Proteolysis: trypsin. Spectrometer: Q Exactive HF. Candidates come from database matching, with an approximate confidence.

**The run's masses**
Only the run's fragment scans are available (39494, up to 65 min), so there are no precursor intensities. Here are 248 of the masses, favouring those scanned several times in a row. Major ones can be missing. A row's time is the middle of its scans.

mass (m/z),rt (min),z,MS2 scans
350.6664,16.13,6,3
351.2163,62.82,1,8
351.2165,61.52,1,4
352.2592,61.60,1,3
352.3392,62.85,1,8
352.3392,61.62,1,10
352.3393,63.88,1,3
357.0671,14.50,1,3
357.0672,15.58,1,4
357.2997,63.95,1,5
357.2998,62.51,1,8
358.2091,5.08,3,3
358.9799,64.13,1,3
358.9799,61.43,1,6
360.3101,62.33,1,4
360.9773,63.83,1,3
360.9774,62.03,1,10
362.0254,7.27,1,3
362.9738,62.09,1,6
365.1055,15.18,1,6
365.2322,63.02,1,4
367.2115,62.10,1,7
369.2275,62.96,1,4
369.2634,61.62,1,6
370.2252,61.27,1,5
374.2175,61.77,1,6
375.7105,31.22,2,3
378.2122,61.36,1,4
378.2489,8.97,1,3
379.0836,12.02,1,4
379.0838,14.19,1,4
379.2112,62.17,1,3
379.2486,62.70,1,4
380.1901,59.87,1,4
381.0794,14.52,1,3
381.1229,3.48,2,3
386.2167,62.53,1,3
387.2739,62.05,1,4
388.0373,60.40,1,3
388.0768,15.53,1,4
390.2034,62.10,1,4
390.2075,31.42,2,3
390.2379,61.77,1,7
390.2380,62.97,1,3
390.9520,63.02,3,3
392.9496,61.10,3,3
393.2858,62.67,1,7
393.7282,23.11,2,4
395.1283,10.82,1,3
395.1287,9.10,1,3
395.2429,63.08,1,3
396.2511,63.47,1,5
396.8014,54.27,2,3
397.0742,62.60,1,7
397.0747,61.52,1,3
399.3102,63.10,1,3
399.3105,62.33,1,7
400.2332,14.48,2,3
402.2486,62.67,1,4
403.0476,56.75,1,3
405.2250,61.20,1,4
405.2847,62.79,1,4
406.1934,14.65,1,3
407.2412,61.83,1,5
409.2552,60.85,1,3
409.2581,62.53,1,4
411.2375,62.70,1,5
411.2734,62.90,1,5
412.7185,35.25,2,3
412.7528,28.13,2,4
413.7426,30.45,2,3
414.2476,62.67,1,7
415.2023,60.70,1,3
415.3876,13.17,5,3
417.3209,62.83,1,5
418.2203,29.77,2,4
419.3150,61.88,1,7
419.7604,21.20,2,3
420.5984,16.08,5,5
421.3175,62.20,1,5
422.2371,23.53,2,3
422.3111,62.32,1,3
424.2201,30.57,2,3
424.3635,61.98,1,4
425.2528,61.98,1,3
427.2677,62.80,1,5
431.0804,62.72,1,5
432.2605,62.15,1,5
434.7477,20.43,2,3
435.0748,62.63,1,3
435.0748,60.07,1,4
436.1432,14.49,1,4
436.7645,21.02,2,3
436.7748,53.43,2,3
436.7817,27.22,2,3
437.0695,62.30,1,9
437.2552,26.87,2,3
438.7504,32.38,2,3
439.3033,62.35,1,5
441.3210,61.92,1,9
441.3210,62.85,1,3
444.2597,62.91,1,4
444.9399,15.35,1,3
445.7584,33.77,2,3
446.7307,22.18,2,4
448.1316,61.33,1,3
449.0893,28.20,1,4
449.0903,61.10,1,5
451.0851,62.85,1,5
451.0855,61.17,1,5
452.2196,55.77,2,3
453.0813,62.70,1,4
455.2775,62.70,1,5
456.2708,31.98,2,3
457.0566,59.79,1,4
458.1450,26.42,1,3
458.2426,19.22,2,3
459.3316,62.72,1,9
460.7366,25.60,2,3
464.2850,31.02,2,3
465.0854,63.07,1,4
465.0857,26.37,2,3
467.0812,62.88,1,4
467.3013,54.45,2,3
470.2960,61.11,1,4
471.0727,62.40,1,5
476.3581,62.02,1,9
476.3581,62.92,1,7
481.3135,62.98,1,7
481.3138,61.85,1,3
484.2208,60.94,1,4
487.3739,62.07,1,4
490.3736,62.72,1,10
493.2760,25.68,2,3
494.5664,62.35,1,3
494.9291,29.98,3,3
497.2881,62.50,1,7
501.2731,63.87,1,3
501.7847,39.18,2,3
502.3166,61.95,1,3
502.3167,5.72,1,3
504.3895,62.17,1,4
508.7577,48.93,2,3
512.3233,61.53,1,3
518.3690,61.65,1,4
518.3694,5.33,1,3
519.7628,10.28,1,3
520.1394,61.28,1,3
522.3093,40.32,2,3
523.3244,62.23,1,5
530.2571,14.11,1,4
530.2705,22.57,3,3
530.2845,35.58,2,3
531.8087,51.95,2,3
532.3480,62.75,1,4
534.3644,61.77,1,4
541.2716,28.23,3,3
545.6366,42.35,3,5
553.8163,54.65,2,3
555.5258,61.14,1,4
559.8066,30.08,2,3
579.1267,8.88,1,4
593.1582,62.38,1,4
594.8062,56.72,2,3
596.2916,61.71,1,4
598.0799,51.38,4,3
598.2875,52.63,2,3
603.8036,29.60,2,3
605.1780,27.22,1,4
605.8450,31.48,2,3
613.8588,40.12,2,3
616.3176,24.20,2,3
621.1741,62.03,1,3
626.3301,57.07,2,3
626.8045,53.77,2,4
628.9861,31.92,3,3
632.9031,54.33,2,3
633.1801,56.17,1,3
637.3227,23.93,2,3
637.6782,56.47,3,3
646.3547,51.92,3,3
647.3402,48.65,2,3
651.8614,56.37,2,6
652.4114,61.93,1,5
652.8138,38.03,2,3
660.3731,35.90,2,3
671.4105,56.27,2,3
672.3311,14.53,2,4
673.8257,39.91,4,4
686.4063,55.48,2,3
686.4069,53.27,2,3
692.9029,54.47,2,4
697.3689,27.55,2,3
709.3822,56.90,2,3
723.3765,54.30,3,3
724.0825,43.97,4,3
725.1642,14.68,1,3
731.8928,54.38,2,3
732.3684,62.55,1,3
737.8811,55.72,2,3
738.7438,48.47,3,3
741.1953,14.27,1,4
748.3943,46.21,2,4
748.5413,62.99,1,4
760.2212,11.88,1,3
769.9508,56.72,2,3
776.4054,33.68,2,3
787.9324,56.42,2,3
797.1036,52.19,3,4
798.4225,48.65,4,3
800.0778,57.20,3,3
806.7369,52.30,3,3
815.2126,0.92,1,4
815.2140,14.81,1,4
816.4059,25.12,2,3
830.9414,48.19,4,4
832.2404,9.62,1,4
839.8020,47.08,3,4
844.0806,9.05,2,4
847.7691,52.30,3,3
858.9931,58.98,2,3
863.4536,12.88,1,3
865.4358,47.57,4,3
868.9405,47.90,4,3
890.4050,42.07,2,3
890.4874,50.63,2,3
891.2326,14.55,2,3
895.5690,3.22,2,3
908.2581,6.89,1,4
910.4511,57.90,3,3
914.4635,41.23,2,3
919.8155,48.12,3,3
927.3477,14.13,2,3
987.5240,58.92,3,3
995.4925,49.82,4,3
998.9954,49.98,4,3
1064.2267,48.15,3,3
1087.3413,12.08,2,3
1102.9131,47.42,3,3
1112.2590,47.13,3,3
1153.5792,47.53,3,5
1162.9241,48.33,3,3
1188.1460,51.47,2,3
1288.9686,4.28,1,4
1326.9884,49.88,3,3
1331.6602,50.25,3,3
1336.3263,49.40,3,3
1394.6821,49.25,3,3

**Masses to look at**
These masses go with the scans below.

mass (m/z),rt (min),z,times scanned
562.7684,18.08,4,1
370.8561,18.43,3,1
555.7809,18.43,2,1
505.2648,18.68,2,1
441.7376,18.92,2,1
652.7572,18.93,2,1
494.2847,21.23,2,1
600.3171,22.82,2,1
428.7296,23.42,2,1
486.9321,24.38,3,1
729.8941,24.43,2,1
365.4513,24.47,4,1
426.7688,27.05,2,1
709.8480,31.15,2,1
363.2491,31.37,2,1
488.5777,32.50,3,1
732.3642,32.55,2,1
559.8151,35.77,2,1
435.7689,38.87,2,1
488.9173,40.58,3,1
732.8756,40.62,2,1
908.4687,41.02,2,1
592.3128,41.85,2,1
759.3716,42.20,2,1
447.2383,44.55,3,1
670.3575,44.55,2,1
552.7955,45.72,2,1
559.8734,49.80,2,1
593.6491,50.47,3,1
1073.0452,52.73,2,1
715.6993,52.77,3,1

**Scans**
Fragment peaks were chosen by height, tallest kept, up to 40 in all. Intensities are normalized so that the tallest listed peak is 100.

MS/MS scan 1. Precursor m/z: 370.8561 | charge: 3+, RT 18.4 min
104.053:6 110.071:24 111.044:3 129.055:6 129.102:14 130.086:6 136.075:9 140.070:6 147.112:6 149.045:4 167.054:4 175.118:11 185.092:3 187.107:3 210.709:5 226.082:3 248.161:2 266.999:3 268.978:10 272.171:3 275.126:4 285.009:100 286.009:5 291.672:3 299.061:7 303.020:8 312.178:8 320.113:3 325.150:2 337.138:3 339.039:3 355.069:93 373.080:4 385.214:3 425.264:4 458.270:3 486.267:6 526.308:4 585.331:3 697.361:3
Possible peptides: {"QDVADANHLK": "90%"}
Marked peaks: {"immonium H": 110.071, "y1-H2O+": 129.102, "y1+": 147.112, "y1-NH3+": 130.086, "y6+": 697.361, "b2-H2O+": 226.082, "y5++": 291.672, "b3-H2O+": 325.150}
Probable co-eluting peptide: IRESVTIHR/3 at m/z 370.88, with y1+ 175.118, y2+ 312.178, y3+ 425.264, b4+ 486.267, y4+ 526.308, b5+ 585.331

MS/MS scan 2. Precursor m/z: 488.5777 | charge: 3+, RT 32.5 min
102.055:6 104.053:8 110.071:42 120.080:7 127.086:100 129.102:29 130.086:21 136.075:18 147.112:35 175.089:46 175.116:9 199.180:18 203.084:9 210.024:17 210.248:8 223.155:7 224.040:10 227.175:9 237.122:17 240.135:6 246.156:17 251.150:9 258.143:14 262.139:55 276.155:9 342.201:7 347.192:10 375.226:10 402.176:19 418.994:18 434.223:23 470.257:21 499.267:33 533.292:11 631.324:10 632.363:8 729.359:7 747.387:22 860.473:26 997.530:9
Possible peptides: {"AMTYHLDVVSAEK": "99%"}
Marked peaks: {"a2+": 175.089, "immonium H": 110.071, "y1+": 147.112, "y9++": 499.267, "y1-H2O+": 129.102, "y8+": 860.473, "y4+": 434.223, "y7+": 747.387, "y1-NH3+": 130.086, "int TYH": 402.176, "immonium Y": 136.075, "y2-H2O+": 258.143, "y5+": 533.292, "y3+": 347.192, "y11++": 631.324, "y2+": 276.155, "int HL": 251.150, "b2+": 203.084, "y9+": 997.530, "immonium M": 104.053, "y6+": 632.363, "int HL-CO": 223.155, "immonium E": 102.055}

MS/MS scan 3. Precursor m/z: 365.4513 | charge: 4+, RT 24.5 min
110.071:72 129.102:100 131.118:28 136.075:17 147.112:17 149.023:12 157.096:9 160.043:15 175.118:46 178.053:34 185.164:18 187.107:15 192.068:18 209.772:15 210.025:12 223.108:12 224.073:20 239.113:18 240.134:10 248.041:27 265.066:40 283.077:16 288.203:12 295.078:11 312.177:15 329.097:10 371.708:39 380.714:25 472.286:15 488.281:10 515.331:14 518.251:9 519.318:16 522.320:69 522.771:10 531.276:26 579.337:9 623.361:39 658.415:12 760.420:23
Possible peptides: {"LQGVDSVHTPLHR": "99%"}
Marked peaks: {"immonium H": 110.071, "y1+": 175.118, "y6-H2O++": 371.708, "y5+": 623.361, "y9++": 531.276, "y6++": 380.714, "y6+": 760.420, "y2+": 312.177}

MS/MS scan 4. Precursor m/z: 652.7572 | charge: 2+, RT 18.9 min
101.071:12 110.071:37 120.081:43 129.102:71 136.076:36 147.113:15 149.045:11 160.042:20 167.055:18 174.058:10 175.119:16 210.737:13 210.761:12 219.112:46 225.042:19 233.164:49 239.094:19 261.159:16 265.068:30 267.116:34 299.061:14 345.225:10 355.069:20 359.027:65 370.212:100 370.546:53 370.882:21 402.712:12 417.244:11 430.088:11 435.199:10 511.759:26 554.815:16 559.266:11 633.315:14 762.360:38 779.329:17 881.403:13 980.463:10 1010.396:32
Possible peptides: {"YMGC[+71.0371]TNENC[+71.0371]K": "90%"}
Marked peaks: {"y1-H2O+": 129.102, "immonium Y": 136.076, "a2+": 267.116, "y8+": 1010.396, "y6+": 779.329, "y1+": 147.113, "y3+": 435.199}

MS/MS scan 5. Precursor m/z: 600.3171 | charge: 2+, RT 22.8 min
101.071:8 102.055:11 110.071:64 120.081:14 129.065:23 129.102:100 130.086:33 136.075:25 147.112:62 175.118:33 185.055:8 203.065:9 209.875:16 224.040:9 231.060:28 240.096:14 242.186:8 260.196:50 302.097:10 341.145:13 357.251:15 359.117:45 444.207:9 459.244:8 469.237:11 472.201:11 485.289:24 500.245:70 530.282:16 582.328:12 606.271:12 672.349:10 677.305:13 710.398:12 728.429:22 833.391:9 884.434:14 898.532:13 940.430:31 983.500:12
Possible peptides: {"DDAGIKPQDIK": "99%"}
Marked peaks: {"y1-H2O+": 129.102, "y1+": 147.112, "y2+": 260.196, "b4+": 359.117, "y1-NH3+": 130.086, "b9+": 940.430, "b2+": 231.060, "y9++": 485.289, "y6+": 728.429, "int PQD": 341.145, "y8+": 898.532, "y5-H2O+": 582.328, "b5+": 472.201, "int KPQD": 469.237, "b3+": 302.097, "a5+": 444.207, "a2+": 203.065, "immonium Q": 101.071, "y2-H2O+": 242.186}

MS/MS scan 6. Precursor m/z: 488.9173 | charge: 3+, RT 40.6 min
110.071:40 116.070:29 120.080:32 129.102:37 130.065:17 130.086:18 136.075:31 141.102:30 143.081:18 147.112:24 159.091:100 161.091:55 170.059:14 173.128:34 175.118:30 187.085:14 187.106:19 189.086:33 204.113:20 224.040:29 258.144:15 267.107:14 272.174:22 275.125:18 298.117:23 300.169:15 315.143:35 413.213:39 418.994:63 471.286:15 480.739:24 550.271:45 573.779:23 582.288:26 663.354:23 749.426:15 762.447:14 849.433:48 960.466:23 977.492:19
Possible peptides: {"TSIWQWIHHEK": "99%"}
Marked peaks: {"immonium W": 159.091, "a2+": 161.091, "y6+": 849.433, "y4+": 550.271, "immonium H": 110.071, "y3+": 413.213, "y1-H2O+": 129.102, "int WQ": 315.143, "b2+": 189.086, "y8++": 582.288, "y7-NH3++": 480.739, "y1+": 147.112, "y8-NH3++": 573.779, "y7-NH3+": 960.466, "y5+": 663.354, "int IW-CO": 272.174, "y7+": 977.492, "y1-NH3+": 130.086, "int HH": 275.125, "y2-H2O+": 258.144, "int IW": 300.169, "int HE": 267.107}

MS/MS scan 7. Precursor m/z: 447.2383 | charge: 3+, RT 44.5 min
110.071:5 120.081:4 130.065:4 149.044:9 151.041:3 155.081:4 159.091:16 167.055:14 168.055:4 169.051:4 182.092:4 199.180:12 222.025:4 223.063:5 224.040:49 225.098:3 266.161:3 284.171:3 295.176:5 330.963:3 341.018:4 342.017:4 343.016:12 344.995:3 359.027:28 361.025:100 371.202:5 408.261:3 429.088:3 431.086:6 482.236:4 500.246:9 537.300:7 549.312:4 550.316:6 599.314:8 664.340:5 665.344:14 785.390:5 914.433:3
Possible peptides: {"QALLEWVESHK": "99%"}
Marked peaks: {"immonium W": 159.091, "y4+": 500.246, "y5+": 599.314, "b5-H2O+": 537.300, "y3+": 371.202, "y6+": 785.390, "immonium H": 110.071, "b3-H2O+": 295.176, "b2-H2O+": 182.092, "y4-H2O+": 482.236, "y2-H2O+": 266.161, "y2+": 284.171, "b4-H2O+": 408.261, "y7+": 914.433}

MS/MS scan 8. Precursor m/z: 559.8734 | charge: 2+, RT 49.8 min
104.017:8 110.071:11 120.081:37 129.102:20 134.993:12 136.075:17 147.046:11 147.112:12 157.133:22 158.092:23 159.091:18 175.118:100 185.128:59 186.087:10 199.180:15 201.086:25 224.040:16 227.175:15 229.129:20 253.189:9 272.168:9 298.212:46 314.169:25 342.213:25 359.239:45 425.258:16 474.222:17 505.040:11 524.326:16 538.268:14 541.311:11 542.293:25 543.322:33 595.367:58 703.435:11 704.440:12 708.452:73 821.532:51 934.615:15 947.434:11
Possible peptides: {"LAILLAVLHR": "99%"}
Marked peaks: {"y1+": 175.118, "y6+": 708.452, "b2+": 185.128, "y5+": 595.367, "y7+": 821.532, "b3+": 298.212, "y1-NH3+": 158.092, "a2+": 157.133, "y3+": 425.258, "y4+": 524.326, "y8+": 934.615, "int IL-CO": 199.180, "int IL": 227.175, "immonium H": 110.071}

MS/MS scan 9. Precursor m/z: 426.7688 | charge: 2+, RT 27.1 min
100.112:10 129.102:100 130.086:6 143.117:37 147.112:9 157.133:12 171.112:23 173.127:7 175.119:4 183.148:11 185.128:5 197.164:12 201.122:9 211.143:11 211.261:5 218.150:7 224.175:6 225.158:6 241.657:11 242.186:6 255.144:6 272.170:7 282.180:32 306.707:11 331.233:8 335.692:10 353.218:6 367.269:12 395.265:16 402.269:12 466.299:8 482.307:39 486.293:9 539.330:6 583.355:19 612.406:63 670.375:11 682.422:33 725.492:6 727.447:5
Possible peptides: {"AVVTPLPR": "99%"}
Marked peaks: {"y4+": 482.307, "a2+": 143.117, "y6+": 682.422, "b2+": 171.112, "y5+": 583.355, "y4++": 241.657, "y2+": 272.170, "y2-NH3+": 255.144, "a3+": 242.186, "b4-H2O+": 353.218, "y1+": 175.119}
Probable co-eluting peptide: KLPLAIAK/2 at m/z 427.30, with y1+ 147.112, y2+ 218.150, y3+ 331.233, y4+ 402.269, y6+ 612.406, y7+ 725.492

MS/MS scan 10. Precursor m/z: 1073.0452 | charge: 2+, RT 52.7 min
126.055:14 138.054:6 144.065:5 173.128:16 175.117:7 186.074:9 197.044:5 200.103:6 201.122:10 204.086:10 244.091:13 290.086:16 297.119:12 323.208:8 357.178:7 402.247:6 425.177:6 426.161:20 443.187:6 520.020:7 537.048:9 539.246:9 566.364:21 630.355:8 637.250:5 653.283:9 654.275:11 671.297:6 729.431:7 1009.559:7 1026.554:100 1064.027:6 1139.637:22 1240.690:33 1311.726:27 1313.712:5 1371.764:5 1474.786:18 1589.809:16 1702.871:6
Possible peptides: {"QANELDYATLPAEVVEQVR": "99%"}
Marked peaks: {"y9+": 1026.554, "y11+": 1240.690, "y12+": 1311.726, "y10+": 1139.637, "b4-NH3+": 426.161, "y13+": 1474.786, "y14+": 1589.809, "int NE": 244.091, "b3-NH3+": 297.119, "b6-NH3+": 654.275, "b5-NH3+": 539.246, "b6-H2O+": 653.283, "y5+": 630.355, "y1+": 175.117, "int NEL": 357.178, "y6+": 729.431, "y3+": 402.247, "precursor-H2O++": 1064.027, "b4-H2O+": 425.177, "b6+": 671.297, "b2+": 200.103, "b4+": 443.187}

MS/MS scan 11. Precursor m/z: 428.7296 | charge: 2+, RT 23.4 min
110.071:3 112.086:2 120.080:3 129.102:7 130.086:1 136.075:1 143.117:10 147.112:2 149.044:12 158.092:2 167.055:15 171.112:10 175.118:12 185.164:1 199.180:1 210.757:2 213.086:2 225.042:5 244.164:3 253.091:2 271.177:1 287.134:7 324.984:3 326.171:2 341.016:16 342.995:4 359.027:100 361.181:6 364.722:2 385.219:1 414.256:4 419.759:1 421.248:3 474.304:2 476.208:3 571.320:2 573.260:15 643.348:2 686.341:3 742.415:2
Possible peptides: {"AVLPDADR": "90%"}
Marked peaks: {"y5+": 573.260, "y1+": 175.118, "b2+": 171.112, "a2+": 143.117, "y5++": 287.134, "y3+": 361.181, "y6+": 686.341, "y4+": 476.208, "y1-NH3+": 158.092, "int LPD": 326.171, "immonium R-NH3": 112.086}

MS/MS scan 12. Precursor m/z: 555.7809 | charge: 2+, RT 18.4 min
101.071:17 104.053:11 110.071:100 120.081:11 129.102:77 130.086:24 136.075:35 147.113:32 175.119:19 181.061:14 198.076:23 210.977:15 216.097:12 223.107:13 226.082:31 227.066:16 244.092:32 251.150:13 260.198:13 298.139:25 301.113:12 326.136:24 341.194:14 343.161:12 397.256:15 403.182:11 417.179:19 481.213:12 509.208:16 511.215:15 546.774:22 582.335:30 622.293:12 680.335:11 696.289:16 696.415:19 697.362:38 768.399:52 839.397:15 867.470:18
Possible peptides: {"QDVADANHLK": "99%"}
Marked peaks: {"immonium H": 110.071, "y1-H2O+": 129.102, "y7+": 768.399, "y6+": 697.362, "b2+": 244.092, "y1+": 147.113, "b2-H2O+": 226.082, "y5+": 582.335, "y1-NH3+": 130.086, "b3-NH3+": 326.136, "precursor-H2O++": 546.774, "b8-H2O++": 417.179, "y8+": 867.470, "a1+": 101.071, "b7-H2O+": 696.289, "b2-NH3+": 227.066, "y3+": 397.256, "b5-H2O+": 511.215, "int HL": 251.150, "y2+": 260.198, "b3+": 343.161, "int DAN": 301.113, "a2+": 216.097, "y6-NH3+": 680.335}

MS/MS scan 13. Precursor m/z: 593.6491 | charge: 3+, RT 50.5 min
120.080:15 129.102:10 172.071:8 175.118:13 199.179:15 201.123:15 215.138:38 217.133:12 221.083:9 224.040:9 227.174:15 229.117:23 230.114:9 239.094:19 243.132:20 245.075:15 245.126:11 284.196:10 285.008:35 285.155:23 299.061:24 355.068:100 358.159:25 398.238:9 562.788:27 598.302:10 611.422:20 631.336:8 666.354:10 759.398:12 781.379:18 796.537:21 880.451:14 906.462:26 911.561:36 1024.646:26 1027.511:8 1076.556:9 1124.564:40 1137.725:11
Possible peptides: {"IDEILAPFVDESFRK": "99%"}
Marked peaks: {"y9+": 1124.564, "y9++": 562.788, "b3+": 358.159, "b2+": 229.117, "y6+": 781.379, "immonium F": 120.080, "a2+": 201.123, "y7+": 880.451, "y3-NH3++": 217.133, "y5+": 666.354, "y1-H2O+": 129.102, "y10++": 598.302, "y8+": 1027.511}

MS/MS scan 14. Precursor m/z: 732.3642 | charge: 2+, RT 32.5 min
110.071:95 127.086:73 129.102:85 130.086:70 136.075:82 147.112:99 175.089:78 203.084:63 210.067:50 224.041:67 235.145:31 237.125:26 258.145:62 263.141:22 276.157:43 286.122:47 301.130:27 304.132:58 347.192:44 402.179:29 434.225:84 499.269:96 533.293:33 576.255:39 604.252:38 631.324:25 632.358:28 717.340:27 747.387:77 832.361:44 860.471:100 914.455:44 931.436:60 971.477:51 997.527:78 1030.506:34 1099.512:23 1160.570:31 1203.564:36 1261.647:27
The same neutral mass as scan 2, in a different charge state and at about the same time. Shared peaks include that scan's y4+, y5+, y6+, y7+, y8+, y9+, y9++ and y11++.
Possible peptides: {"AMTYHLDVVSAEK": "99%"}
Marked peaks: {"y8+": 860.471, "y1+": 147.112, "y9++": 499.269, "immonium H": 110.071, "y1-H2O+": 129.102, "y4+": 434.225, "immonium Y": 136.075, "a2+": 175.089, "y9+": 997.527, "y7+": 747.387, "y1-NH3+": 130.086, "b2+": 203.084, "y2-H2O+": 258.145, "b8+": 931.436, "b3+": 304.132, "b3-H2O+": 286.122, "y3+": 347.192, "b7+": 832.361, "y2+": 276.157, "a5+": 576.255, "b5+": 604.252, "b9+": 1030.506, "y5+": 533.293, "int TYH": 402.179, "y6+": 632.358, "b6+": 717.340, "y11+": 1261.647, "int YH": 301.130, "y11++": 631.324, "b10-H2O+": 1099.512}

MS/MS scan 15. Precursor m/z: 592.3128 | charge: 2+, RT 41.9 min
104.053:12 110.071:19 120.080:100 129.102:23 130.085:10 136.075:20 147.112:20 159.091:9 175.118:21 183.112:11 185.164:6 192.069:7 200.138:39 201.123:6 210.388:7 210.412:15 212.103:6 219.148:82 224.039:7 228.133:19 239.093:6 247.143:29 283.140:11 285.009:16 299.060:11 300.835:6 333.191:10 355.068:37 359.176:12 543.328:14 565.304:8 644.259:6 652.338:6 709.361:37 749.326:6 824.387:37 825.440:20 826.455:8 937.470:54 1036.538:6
Possible peptides: {"FVLDGSTFAAR": "90%"}
Marked peaks: {"immonium F": 120.080, "a2+": 219.148, "y9+": 937.470, "y8+": 824.387, "y7+": 709.361, "b2+": 247.143, "y1+": 175.118, "y5+": 565.304, "y10+": 1036.538, "y6+": 652.338}

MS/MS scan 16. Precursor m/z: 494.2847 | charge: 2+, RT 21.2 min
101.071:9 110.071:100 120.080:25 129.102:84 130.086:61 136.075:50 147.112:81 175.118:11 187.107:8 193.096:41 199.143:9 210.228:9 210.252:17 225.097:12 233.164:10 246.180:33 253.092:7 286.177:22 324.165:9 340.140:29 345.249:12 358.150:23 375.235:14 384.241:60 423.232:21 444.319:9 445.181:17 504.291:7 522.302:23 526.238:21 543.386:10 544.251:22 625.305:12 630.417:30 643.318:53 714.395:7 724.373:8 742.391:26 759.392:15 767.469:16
Possible peptides: {"GYHSVVVVK": "99%"}
Marked peaks: {"immonium H": 110.071, "y1-H2O+": 129.102, "y1+": 147.112, "y1-NH3+": 130.086, "y7++": 384.241, "b6+": 643.318, "immonium Y": 136.075, "a2+": 193.096, "y2+": 246.180, "y6+": 630.417, "b3-H2O+": 340.140, "b7+": 742.391, "b3+": 358.150, "b5+": 544.251, "int SVV": 286.177, "int HSVV": 423.232, "b5-H2O+": 526.238, "b4+": 445.181, "y7+": 767.469, "y7-H2O++": 375.235, "int HS": 225.097, "b6-H2O+": 625.305, "y3+": 345.249, "y5+": 543.386, "int VV": 199.143, "int HSV": 324.165, "y4+": 444.319, "int SV": 187.107, "b7-H2O+": 724.373, "a7+": 714.395}

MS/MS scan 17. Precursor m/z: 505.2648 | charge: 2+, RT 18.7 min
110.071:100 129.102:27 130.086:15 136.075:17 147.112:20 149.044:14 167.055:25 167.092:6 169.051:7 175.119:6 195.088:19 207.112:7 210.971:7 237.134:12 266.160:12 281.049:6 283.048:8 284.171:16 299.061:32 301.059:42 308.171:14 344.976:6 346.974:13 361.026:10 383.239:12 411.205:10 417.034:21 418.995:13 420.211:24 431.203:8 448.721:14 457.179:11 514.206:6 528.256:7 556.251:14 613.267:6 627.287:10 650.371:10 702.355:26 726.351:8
Possible peptides: {"IGHGFDVHK": "99%"}
Marked peaks: {"immonium H": 110.071, "y1-H2O+": 129.102, "y6+": 702.355, "y7++": 420.211, "y1+": 147.112, "int GH": 195.088, "y2+": 284.171, "y1-NH3+": 130.086, "b3+": 308.171, "y8++": 448.721, "y2-H2O+": 266.160, "int VH": 237.134, "y3+": 383.239, "int HGFD": 457.179, "b6+": 627.287, "y7-H2O++": 411.205, "b7+": 726.351, "int GH-CO": 167.092}

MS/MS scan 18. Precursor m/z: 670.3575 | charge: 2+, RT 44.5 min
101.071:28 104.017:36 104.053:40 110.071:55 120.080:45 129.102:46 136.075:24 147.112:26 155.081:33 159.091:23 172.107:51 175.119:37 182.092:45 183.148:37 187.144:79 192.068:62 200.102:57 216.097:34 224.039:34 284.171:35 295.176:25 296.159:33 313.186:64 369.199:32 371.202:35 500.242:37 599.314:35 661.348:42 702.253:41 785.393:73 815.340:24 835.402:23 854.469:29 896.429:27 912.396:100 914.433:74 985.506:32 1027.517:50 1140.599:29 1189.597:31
The same neutral mass as scan 7, in a different charge state and at about the same time. Shared peaks include that scan's y2+, y3+, y4+, y5+, y6+ and y7+.
Possible peptides: {"QALLEWVESHK": "90%"}
Marked peaks: {"y7+": 914.433, "y6+": 785.393, "b3+": 313.186, "b2+": 200.102, "immonium H": 110.071, "a2+": 172.107, "y8+": 1027.517, "y1-H2O+": 129.102, "b2-H2O+": 182.092, "precursor-H2O++": 661.348, "y4+": 500.242, "y2+": 284.171, "y3+": 371.202, "y5+": 599.314, "b3-NH3+": 296.159, "y9+": 1140.599, "a1+": 101.071, "y7-H2O+": 896.429, "y1+": 147.112, "b3-H2O+": 295.176, "immonium W": 159.091}

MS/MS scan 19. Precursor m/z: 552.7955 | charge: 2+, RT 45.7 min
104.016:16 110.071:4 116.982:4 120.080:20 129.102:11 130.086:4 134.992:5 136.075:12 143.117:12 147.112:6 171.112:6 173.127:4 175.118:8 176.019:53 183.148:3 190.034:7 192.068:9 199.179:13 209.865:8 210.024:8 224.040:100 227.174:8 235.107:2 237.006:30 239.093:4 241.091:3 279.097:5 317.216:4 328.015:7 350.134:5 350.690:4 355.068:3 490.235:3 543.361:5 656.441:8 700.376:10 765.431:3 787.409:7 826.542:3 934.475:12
Possible peptides: {"AVFSPIWER": "99%"}
Marked peaks: {"immonium F": 120.080, "a2+": 143.117, "y7+": 934.475, "y5+": 700.376, "y1+": 175.118, "y6+": 787.409, "b2+": 171.112, "y5++": 350.690, "y3+": 490.235}

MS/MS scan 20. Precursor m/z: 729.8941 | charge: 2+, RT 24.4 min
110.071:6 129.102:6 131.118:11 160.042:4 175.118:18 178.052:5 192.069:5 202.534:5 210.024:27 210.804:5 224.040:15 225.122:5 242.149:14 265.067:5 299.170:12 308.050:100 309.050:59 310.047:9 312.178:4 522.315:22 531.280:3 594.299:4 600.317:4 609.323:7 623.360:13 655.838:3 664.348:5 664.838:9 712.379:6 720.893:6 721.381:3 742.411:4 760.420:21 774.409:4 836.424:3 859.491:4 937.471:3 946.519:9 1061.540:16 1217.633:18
The same neutral mass as scan 3, in a different charge state and at about the same time. Recurring here: scan 3's y1+, y2+, y5+, y6+ and y9++.
Possible peptides: {"LQGVDSVHTPLHR": "99%"}
Marked peaks: {"y4+": 522.315, "y6+": 760.420, "y11+": 1217.633, "y1+": 175.118, "y9+": 1061.540, "b2+": 242.149, "y5+": 623.360, "b3+": 299.170, "y8+": 946.519, "y12-NH3++": 664.838, "y11++": 609.323, "precursor-H2O++": 720.893, "immonium H": 110.071, "b2-NH3+": 225.122, "y12-H2O++": 664.348, "y7+": 859.491, "y11-H2O++": 600.317, "y2+": 312.178, "y6-H2O+": 742.411, "b8+": 836.424, "precursor-NH3++": 721.381, "y9++": 531.280, "b9+": 937.471}

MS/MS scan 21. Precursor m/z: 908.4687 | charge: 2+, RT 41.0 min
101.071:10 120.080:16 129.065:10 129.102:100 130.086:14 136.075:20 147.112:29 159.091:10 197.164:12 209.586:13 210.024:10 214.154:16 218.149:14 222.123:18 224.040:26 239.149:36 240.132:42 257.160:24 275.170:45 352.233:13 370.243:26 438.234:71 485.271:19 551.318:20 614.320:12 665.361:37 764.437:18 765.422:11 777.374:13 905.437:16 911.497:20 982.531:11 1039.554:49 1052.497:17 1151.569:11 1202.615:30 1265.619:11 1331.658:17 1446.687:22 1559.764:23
Possible peptides: {"KQIDEYGAFVNIYGAK": "99%"}
Marked peaks: {"y1-H2O+": 129.102, "y4+": 438.234, "y10+": 1039.554, "y3+": 275.170, "b2-NH3+": 240.132, "y6+": 665.361, "b2-H2O+": 239.149, "y11+": 1202.615, "y1+": 147.112, "b3+": 370.243, "b2+": 257.160, "y14+": 1559.764, "y13+": 1446.687, "y8+": 911.497, "y5+": 551.318, "immonium Y": 136.075, "b4+": 485.271, "b9+": 1052.497, "y12+": 1331.658, "immonium F": 120.080, "b8+": 905.437, "y1-NH3+": 130.086, "y2+": 218.149, "b3-H2O+": 352.233, "b6+": 777.374, "y9+": 982.531, "b11+": 1265.619, "b10+": 1151.569, "immonium Q": 101.071, "int GA": 129.065}

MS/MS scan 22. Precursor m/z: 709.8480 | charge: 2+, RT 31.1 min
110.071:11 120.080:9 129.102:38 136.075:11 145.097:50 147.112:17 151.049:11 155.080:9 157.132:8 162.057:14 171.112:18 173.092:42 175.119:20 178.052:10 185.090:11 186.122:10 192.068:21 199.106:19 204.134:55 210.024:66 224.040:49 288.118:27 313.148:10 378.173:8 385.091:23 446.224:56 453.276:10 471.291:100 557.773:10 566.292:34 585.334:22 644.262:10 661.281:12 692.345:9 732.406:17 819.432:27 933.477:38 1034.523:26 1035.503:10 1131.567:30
Possible peptides: {"TADPTNSFNPGIGK": "99%"}
Marked peaks: {"y5+": 471.291, "y2+": 204.134, "a2+": 145.097, "b2+": 173.092, "y1-H2O+": 129.102, "y9+": 933.477, "y11++": 566.292, "y11+": 1131.567, "y8+": 819.432, "b3+": 288.118, "y10+": 1034.523, "y6+": 585.334, "int PT": 199.106, "int GI": 171.112, "y1+": 147.112, "y7+": 732.406, "y11-NH3++": 557.773, "int PTN": 313.148, "y2-H2O+": 186.122, "immonium F": 120.080, "b2-H2O+": 155.080}

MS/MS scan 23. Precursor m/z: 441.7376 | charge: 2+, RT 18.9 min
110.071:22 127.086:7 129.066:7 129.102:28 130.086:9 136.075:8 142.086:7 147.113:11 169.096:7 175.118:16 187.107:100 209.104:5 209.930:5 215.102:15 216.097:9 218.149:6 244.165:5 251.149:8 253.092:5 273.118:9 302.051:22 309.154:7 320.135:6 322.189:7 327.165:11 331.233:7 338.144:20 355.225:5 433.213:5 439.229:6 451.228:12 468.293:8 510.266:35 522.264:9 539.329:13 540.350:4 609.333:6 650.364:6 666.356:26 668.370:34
Possible peptides: {"DVEAHLAK": "99%"}
Marked peaks: {"a2+": 187.107, "y6+": 668.370, "y1-H2O+": 129.102, "immonium H": 110.071, "int EAH": 338.144, "b2+": 215.102, "y5+": 539.329, "int EAHL": 451.228, "y1+": 147.113, "y1-NH3+": 130.086, "int HL": 251.149, "y4+": 468.293, "y3+": 331.233, "int AHL": 322.189, "y6-H2O+": 650.364, "int EAH-H2O": 320.135, "y2+": 218.149, "int AH": 209.104}

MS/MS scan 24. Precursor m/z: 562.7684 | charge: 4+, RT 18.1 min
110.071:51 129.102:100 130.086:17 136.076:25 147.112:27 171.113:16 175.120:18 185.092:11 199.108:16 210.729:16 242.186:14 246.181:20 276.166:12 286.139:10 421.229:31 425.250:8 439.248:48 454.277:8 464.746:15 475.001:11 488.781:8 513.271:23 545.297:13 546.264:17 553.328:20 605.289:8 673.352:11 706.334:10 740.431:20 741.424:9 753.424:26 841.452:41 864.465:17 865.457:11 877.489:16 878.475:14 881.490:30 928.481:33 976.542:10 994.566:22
Possible peptides: {"TTPTHSIHHAAAEGYQANADR": "60%"}
Marked peaks: {"immonium H": 110.071, "immonium Y": 136.076, "y1+": 175.120, "y5+": 546.264, "b2-H2O+": 185.092, "b14++": 706.334}

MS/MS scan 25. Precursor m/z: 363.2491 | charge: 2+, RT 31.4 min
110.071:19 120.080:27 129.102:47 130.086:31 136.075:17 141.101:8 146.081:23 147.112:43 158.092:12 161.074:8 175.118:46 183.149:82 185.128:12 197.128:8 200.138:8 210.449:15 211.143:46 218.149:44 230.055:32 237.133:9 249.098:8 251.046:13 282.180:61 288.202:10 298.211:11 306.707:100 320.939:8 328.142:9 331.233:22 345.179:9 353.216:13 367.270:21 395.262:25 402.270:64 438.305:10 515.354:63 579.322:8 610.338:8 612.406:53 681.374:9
Possible peptides: {"LPLAIAK": "98%"}
Marked peaks: {"y6++": 306.707, "a2+": 183.149, "y4+": 402.270, "y5+": 515.354, "int PLA": 282.180, "y6+": 612.406, "y1-H2O+": 129.102, "b2+": 211.143, "y2+": 218.149, "y1+": 147.112, "y1-NH3+": 130.086, "b4+": 395.262, "y3+": 331.233, "a4+": 367.270, "int LA": 185.128, "int LAI": 298.211, "y2-H2O+": 200.138}

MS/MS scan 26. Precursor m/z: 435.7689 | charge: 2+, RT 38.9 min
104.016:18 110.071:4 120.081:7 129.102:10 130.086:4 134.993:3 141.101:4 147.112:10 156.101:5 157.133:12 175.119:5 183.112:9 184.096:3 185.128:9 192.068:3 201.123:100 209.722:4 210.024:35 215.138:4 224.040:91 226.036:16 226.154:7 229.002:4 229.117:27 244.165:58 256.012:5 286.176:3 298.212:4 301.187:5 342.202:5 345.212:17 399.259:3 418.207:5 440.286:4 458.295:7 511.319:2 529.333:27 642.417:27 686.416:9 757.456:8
Possible peptides: {"DLLAITPK": "99%"}
Marked peaks: {"a2+": 201.123, "y2+": 244.165, "y6+": 642.417, "y5+": 529.333, "b2+": 229.117, "y3+": 345.212, "int LA-CO": 157.133, "y1+": 147.112, "y1-H2O+": 129.102, "int LA": 185.128, "y2-H2O+": 226.154, "y4+": 458.295, "b3+": 342.202, "int IT": 215.138, "y1-NH3+": 130.086, "int LLA": 298.212, "y4-H2O+": 440.286, "int LAIT": 399.259, "int AIT": 286.176, "y5-H2O+": 511.319}

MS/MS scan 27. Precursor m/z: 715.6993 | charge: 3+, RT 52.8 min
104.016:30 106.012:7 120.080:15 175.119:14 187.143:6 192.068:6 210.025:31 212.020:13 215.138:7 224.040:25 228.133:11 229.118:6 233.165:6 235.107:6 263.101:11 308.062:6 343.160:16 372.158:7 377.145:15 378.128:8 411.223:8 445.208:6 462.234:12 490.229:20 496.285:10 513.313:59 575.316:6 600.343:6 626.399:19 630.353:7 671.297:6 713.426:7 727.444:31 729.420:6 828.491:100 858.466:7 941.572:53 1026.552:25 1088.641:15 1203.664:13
The same neutral mass as scan 10, in a different charge state and at about the same time. Shared peaks include scan 10's b6+, y1+, y5+, y6+ and y9+.
Possible peptides: {"QANELDYATLPAEVVEQVR": "90%"}
Marked peaks: {"y9+": 1026.552, "y1+": 175.119, "y5+": 630.353, "y7+": 858.466, "y6+": 729.420, "b6+": 671.297}

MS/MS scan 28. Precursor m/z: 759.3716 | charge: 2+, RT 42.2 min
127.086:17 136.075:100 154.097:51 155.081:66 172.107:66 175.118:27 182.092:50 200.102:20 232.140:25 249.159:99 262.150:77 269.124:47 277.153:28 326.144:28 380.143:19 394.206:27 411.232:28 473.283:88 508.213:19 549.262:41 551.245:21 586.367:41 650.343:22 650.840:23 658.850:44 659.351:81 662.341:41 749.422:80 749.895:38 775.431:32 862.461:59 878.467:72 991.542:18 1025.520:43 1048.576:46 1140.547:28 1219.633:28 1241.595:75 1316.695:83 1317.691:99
Possible peptides: {"IYTDYSLLTADSR": "90%"}
Marked peaks: {"immonium Y": 136.075, "a2+": 249.159, "y2+": 262.150, "y11+": 1241.595, "y8+": 862.461, "y9+": 1025.520, "y5+": 549.262, "y6+": 662.341, "y7+": 775.431, "b2+": 277.153, "y10+": 1140.547, "y1+": 175.118, "int YTD": 380.143}

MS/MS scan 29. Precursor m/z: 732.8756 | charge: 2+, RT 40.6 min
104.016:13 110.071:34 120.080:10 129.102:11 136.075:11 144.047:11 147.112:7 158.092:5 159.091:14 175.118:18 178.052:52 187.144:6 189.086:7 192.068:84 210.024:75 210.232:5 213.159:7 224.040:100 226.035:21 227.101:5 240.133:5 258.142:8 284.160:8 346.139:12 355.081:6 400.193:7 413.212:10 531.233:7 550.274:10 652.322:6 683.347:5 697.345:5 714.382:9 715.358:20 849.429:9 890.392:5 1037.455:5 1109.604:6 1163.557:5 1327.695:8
The same neutral mass as scan 6, at another charge and at about the same time. Shared peaks include that scan's b2+, y1+, y3+, y4+ and y6+.
Possible peptides: {"TSIWQWIHHEK": "99%"}
Marked peaks: {"immonium H": 110.071, "immonium W": 159.091, "y1-H2O+": 129.102, "y4+": 550.274, "y3+": 413.212, "y6+": 849.429, "b3-H2O+": 284.160, "y2-H2O+": 258.142, "y1+": 147.112, "b2+": 189.086, "y8+": 1163.557}

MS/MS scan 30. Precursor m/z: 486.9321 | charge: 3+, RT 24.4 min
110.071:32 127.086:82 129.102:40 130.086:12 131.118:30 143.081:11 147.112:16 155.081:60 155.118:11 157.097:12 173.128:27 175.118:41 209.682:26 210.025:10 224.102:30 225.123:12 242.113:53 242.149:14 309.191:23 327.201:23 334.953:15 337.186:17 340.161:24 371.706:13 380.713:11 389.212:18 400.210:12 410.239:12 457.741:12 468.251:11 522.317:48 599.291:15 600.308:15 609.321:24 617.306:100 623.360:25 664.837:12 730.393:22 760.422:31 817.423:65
The same neutral mass as scan 20, in a different charge state and at about the same time. Recurring here: that scan's b2+, y1+, y4+, y5+, y6+ and y11++.
Possible peptides: {"LQGVDSVHTPLHR": "99%"}
Marked peaks: {"y4+": 522.317, "y1+": 175.118, "immonium H": 110.071, "y6+": 760.422, "y5+": 623.360, "y11++": 609.321, "b2+": 242.149, "y6-H2O++": 371.706, "y12-NH3++": 664.837, "b2-NH3+": 225.123, "y6++": 380.713}
Probable co-eluting peptide: GPSIMPGGQK/2 at m/z 486.25, with y1+ 147.112, b2+ 155.081, b3+ 242.113, y4+ 389.212, y6+ 617.306, y7+ 730.393, y8+ 817.423

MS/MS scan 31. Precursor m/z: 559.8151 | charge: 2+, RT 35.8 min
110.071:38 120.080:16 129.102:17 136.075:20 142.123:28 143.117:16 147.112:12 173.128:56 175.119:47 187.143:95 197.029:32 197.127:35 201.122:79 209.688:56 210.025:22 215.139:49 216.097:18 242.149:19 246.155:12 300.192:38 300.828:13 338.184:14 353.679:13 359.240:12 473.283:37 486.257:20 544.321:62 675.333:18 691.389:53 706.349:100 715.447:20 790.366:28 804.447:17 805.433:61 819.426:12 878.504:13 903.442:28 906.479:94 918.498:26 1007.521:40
Possible peptides: {"SIVIPAAEYR": "98%"}
Marked peaks: {"y6+": 706.349, "b2+": 201.122, "a2+": 173.128, "y1+": 175.119, "b3+": 300.192, "y8+": 918.498, "immonium Y": 136.075, "y2+": 338.184, "y6++": 353.679, "y7+": 819.426}
Probable co-eluting peptide: ITTNFANLAR/2 at m/z 560.81, with b2+ 215.139, y2+ 246.155, y3+ 359.240, y4+ 473.283, y5+ 544.321, y6+ 691.389, y7+ 805.433, y8+ 906.479, y9+ 1007.521

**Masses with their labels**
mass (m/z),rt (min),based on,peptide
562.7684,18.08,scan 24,TTPTHSIHHAAAEGYQANADR (uncertain)
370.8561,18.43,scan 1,QDVADANHLK
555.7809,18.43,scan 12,QDVADANHLK
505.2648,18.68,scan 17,IGHGFDVHK
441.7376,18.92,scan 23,DVEAHLAK
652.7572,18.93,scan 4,YMGC[+71.0371]TNENC[+71.0371]K
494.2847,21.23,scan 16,GYHSVVVVK
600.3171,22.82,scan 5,DDAGIKPQDIK
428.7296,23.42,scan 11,AVLPDADR
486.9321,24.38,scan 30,LQGVDSVHTPLHR
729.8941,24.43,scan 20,LQGVDSVHTPLHR
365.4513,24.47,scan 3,LQGVDSVHTPLHR
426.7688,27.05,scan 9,AVVTPLPR
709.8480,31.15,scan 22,TADPTNSFNPGIGK
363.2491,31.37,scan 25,LPLAIAK
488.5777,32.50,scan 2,AMTYHLDVVSAEK
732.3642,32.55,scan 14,AMTYHLDVVSAEK
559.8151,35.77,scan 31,SIVIPAAEYR
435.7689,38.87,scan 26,DLLAITPK
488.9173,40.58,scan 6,TSIWQWIHHEK
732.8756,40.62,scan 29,TSIWQWIHHEK
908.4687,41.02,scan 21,KQIDEYGAFVNIYGAK
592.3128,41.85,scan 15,FVLDGSTFAAR
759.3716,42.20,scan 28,IYTDYSLLTADSR
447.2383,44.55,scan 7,QALLEWVESHK
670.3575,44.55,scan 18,QALLEWVESHK
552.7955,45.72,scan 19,AVFSPIWER
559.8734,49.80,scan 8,LAILLAVLHR
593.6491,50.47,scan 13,IDEILAPFVDESFRK
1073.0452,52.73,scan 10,QANELDYATLPAEVVEQVR
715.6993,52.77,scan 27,QANELDYATLPAEVVEQVR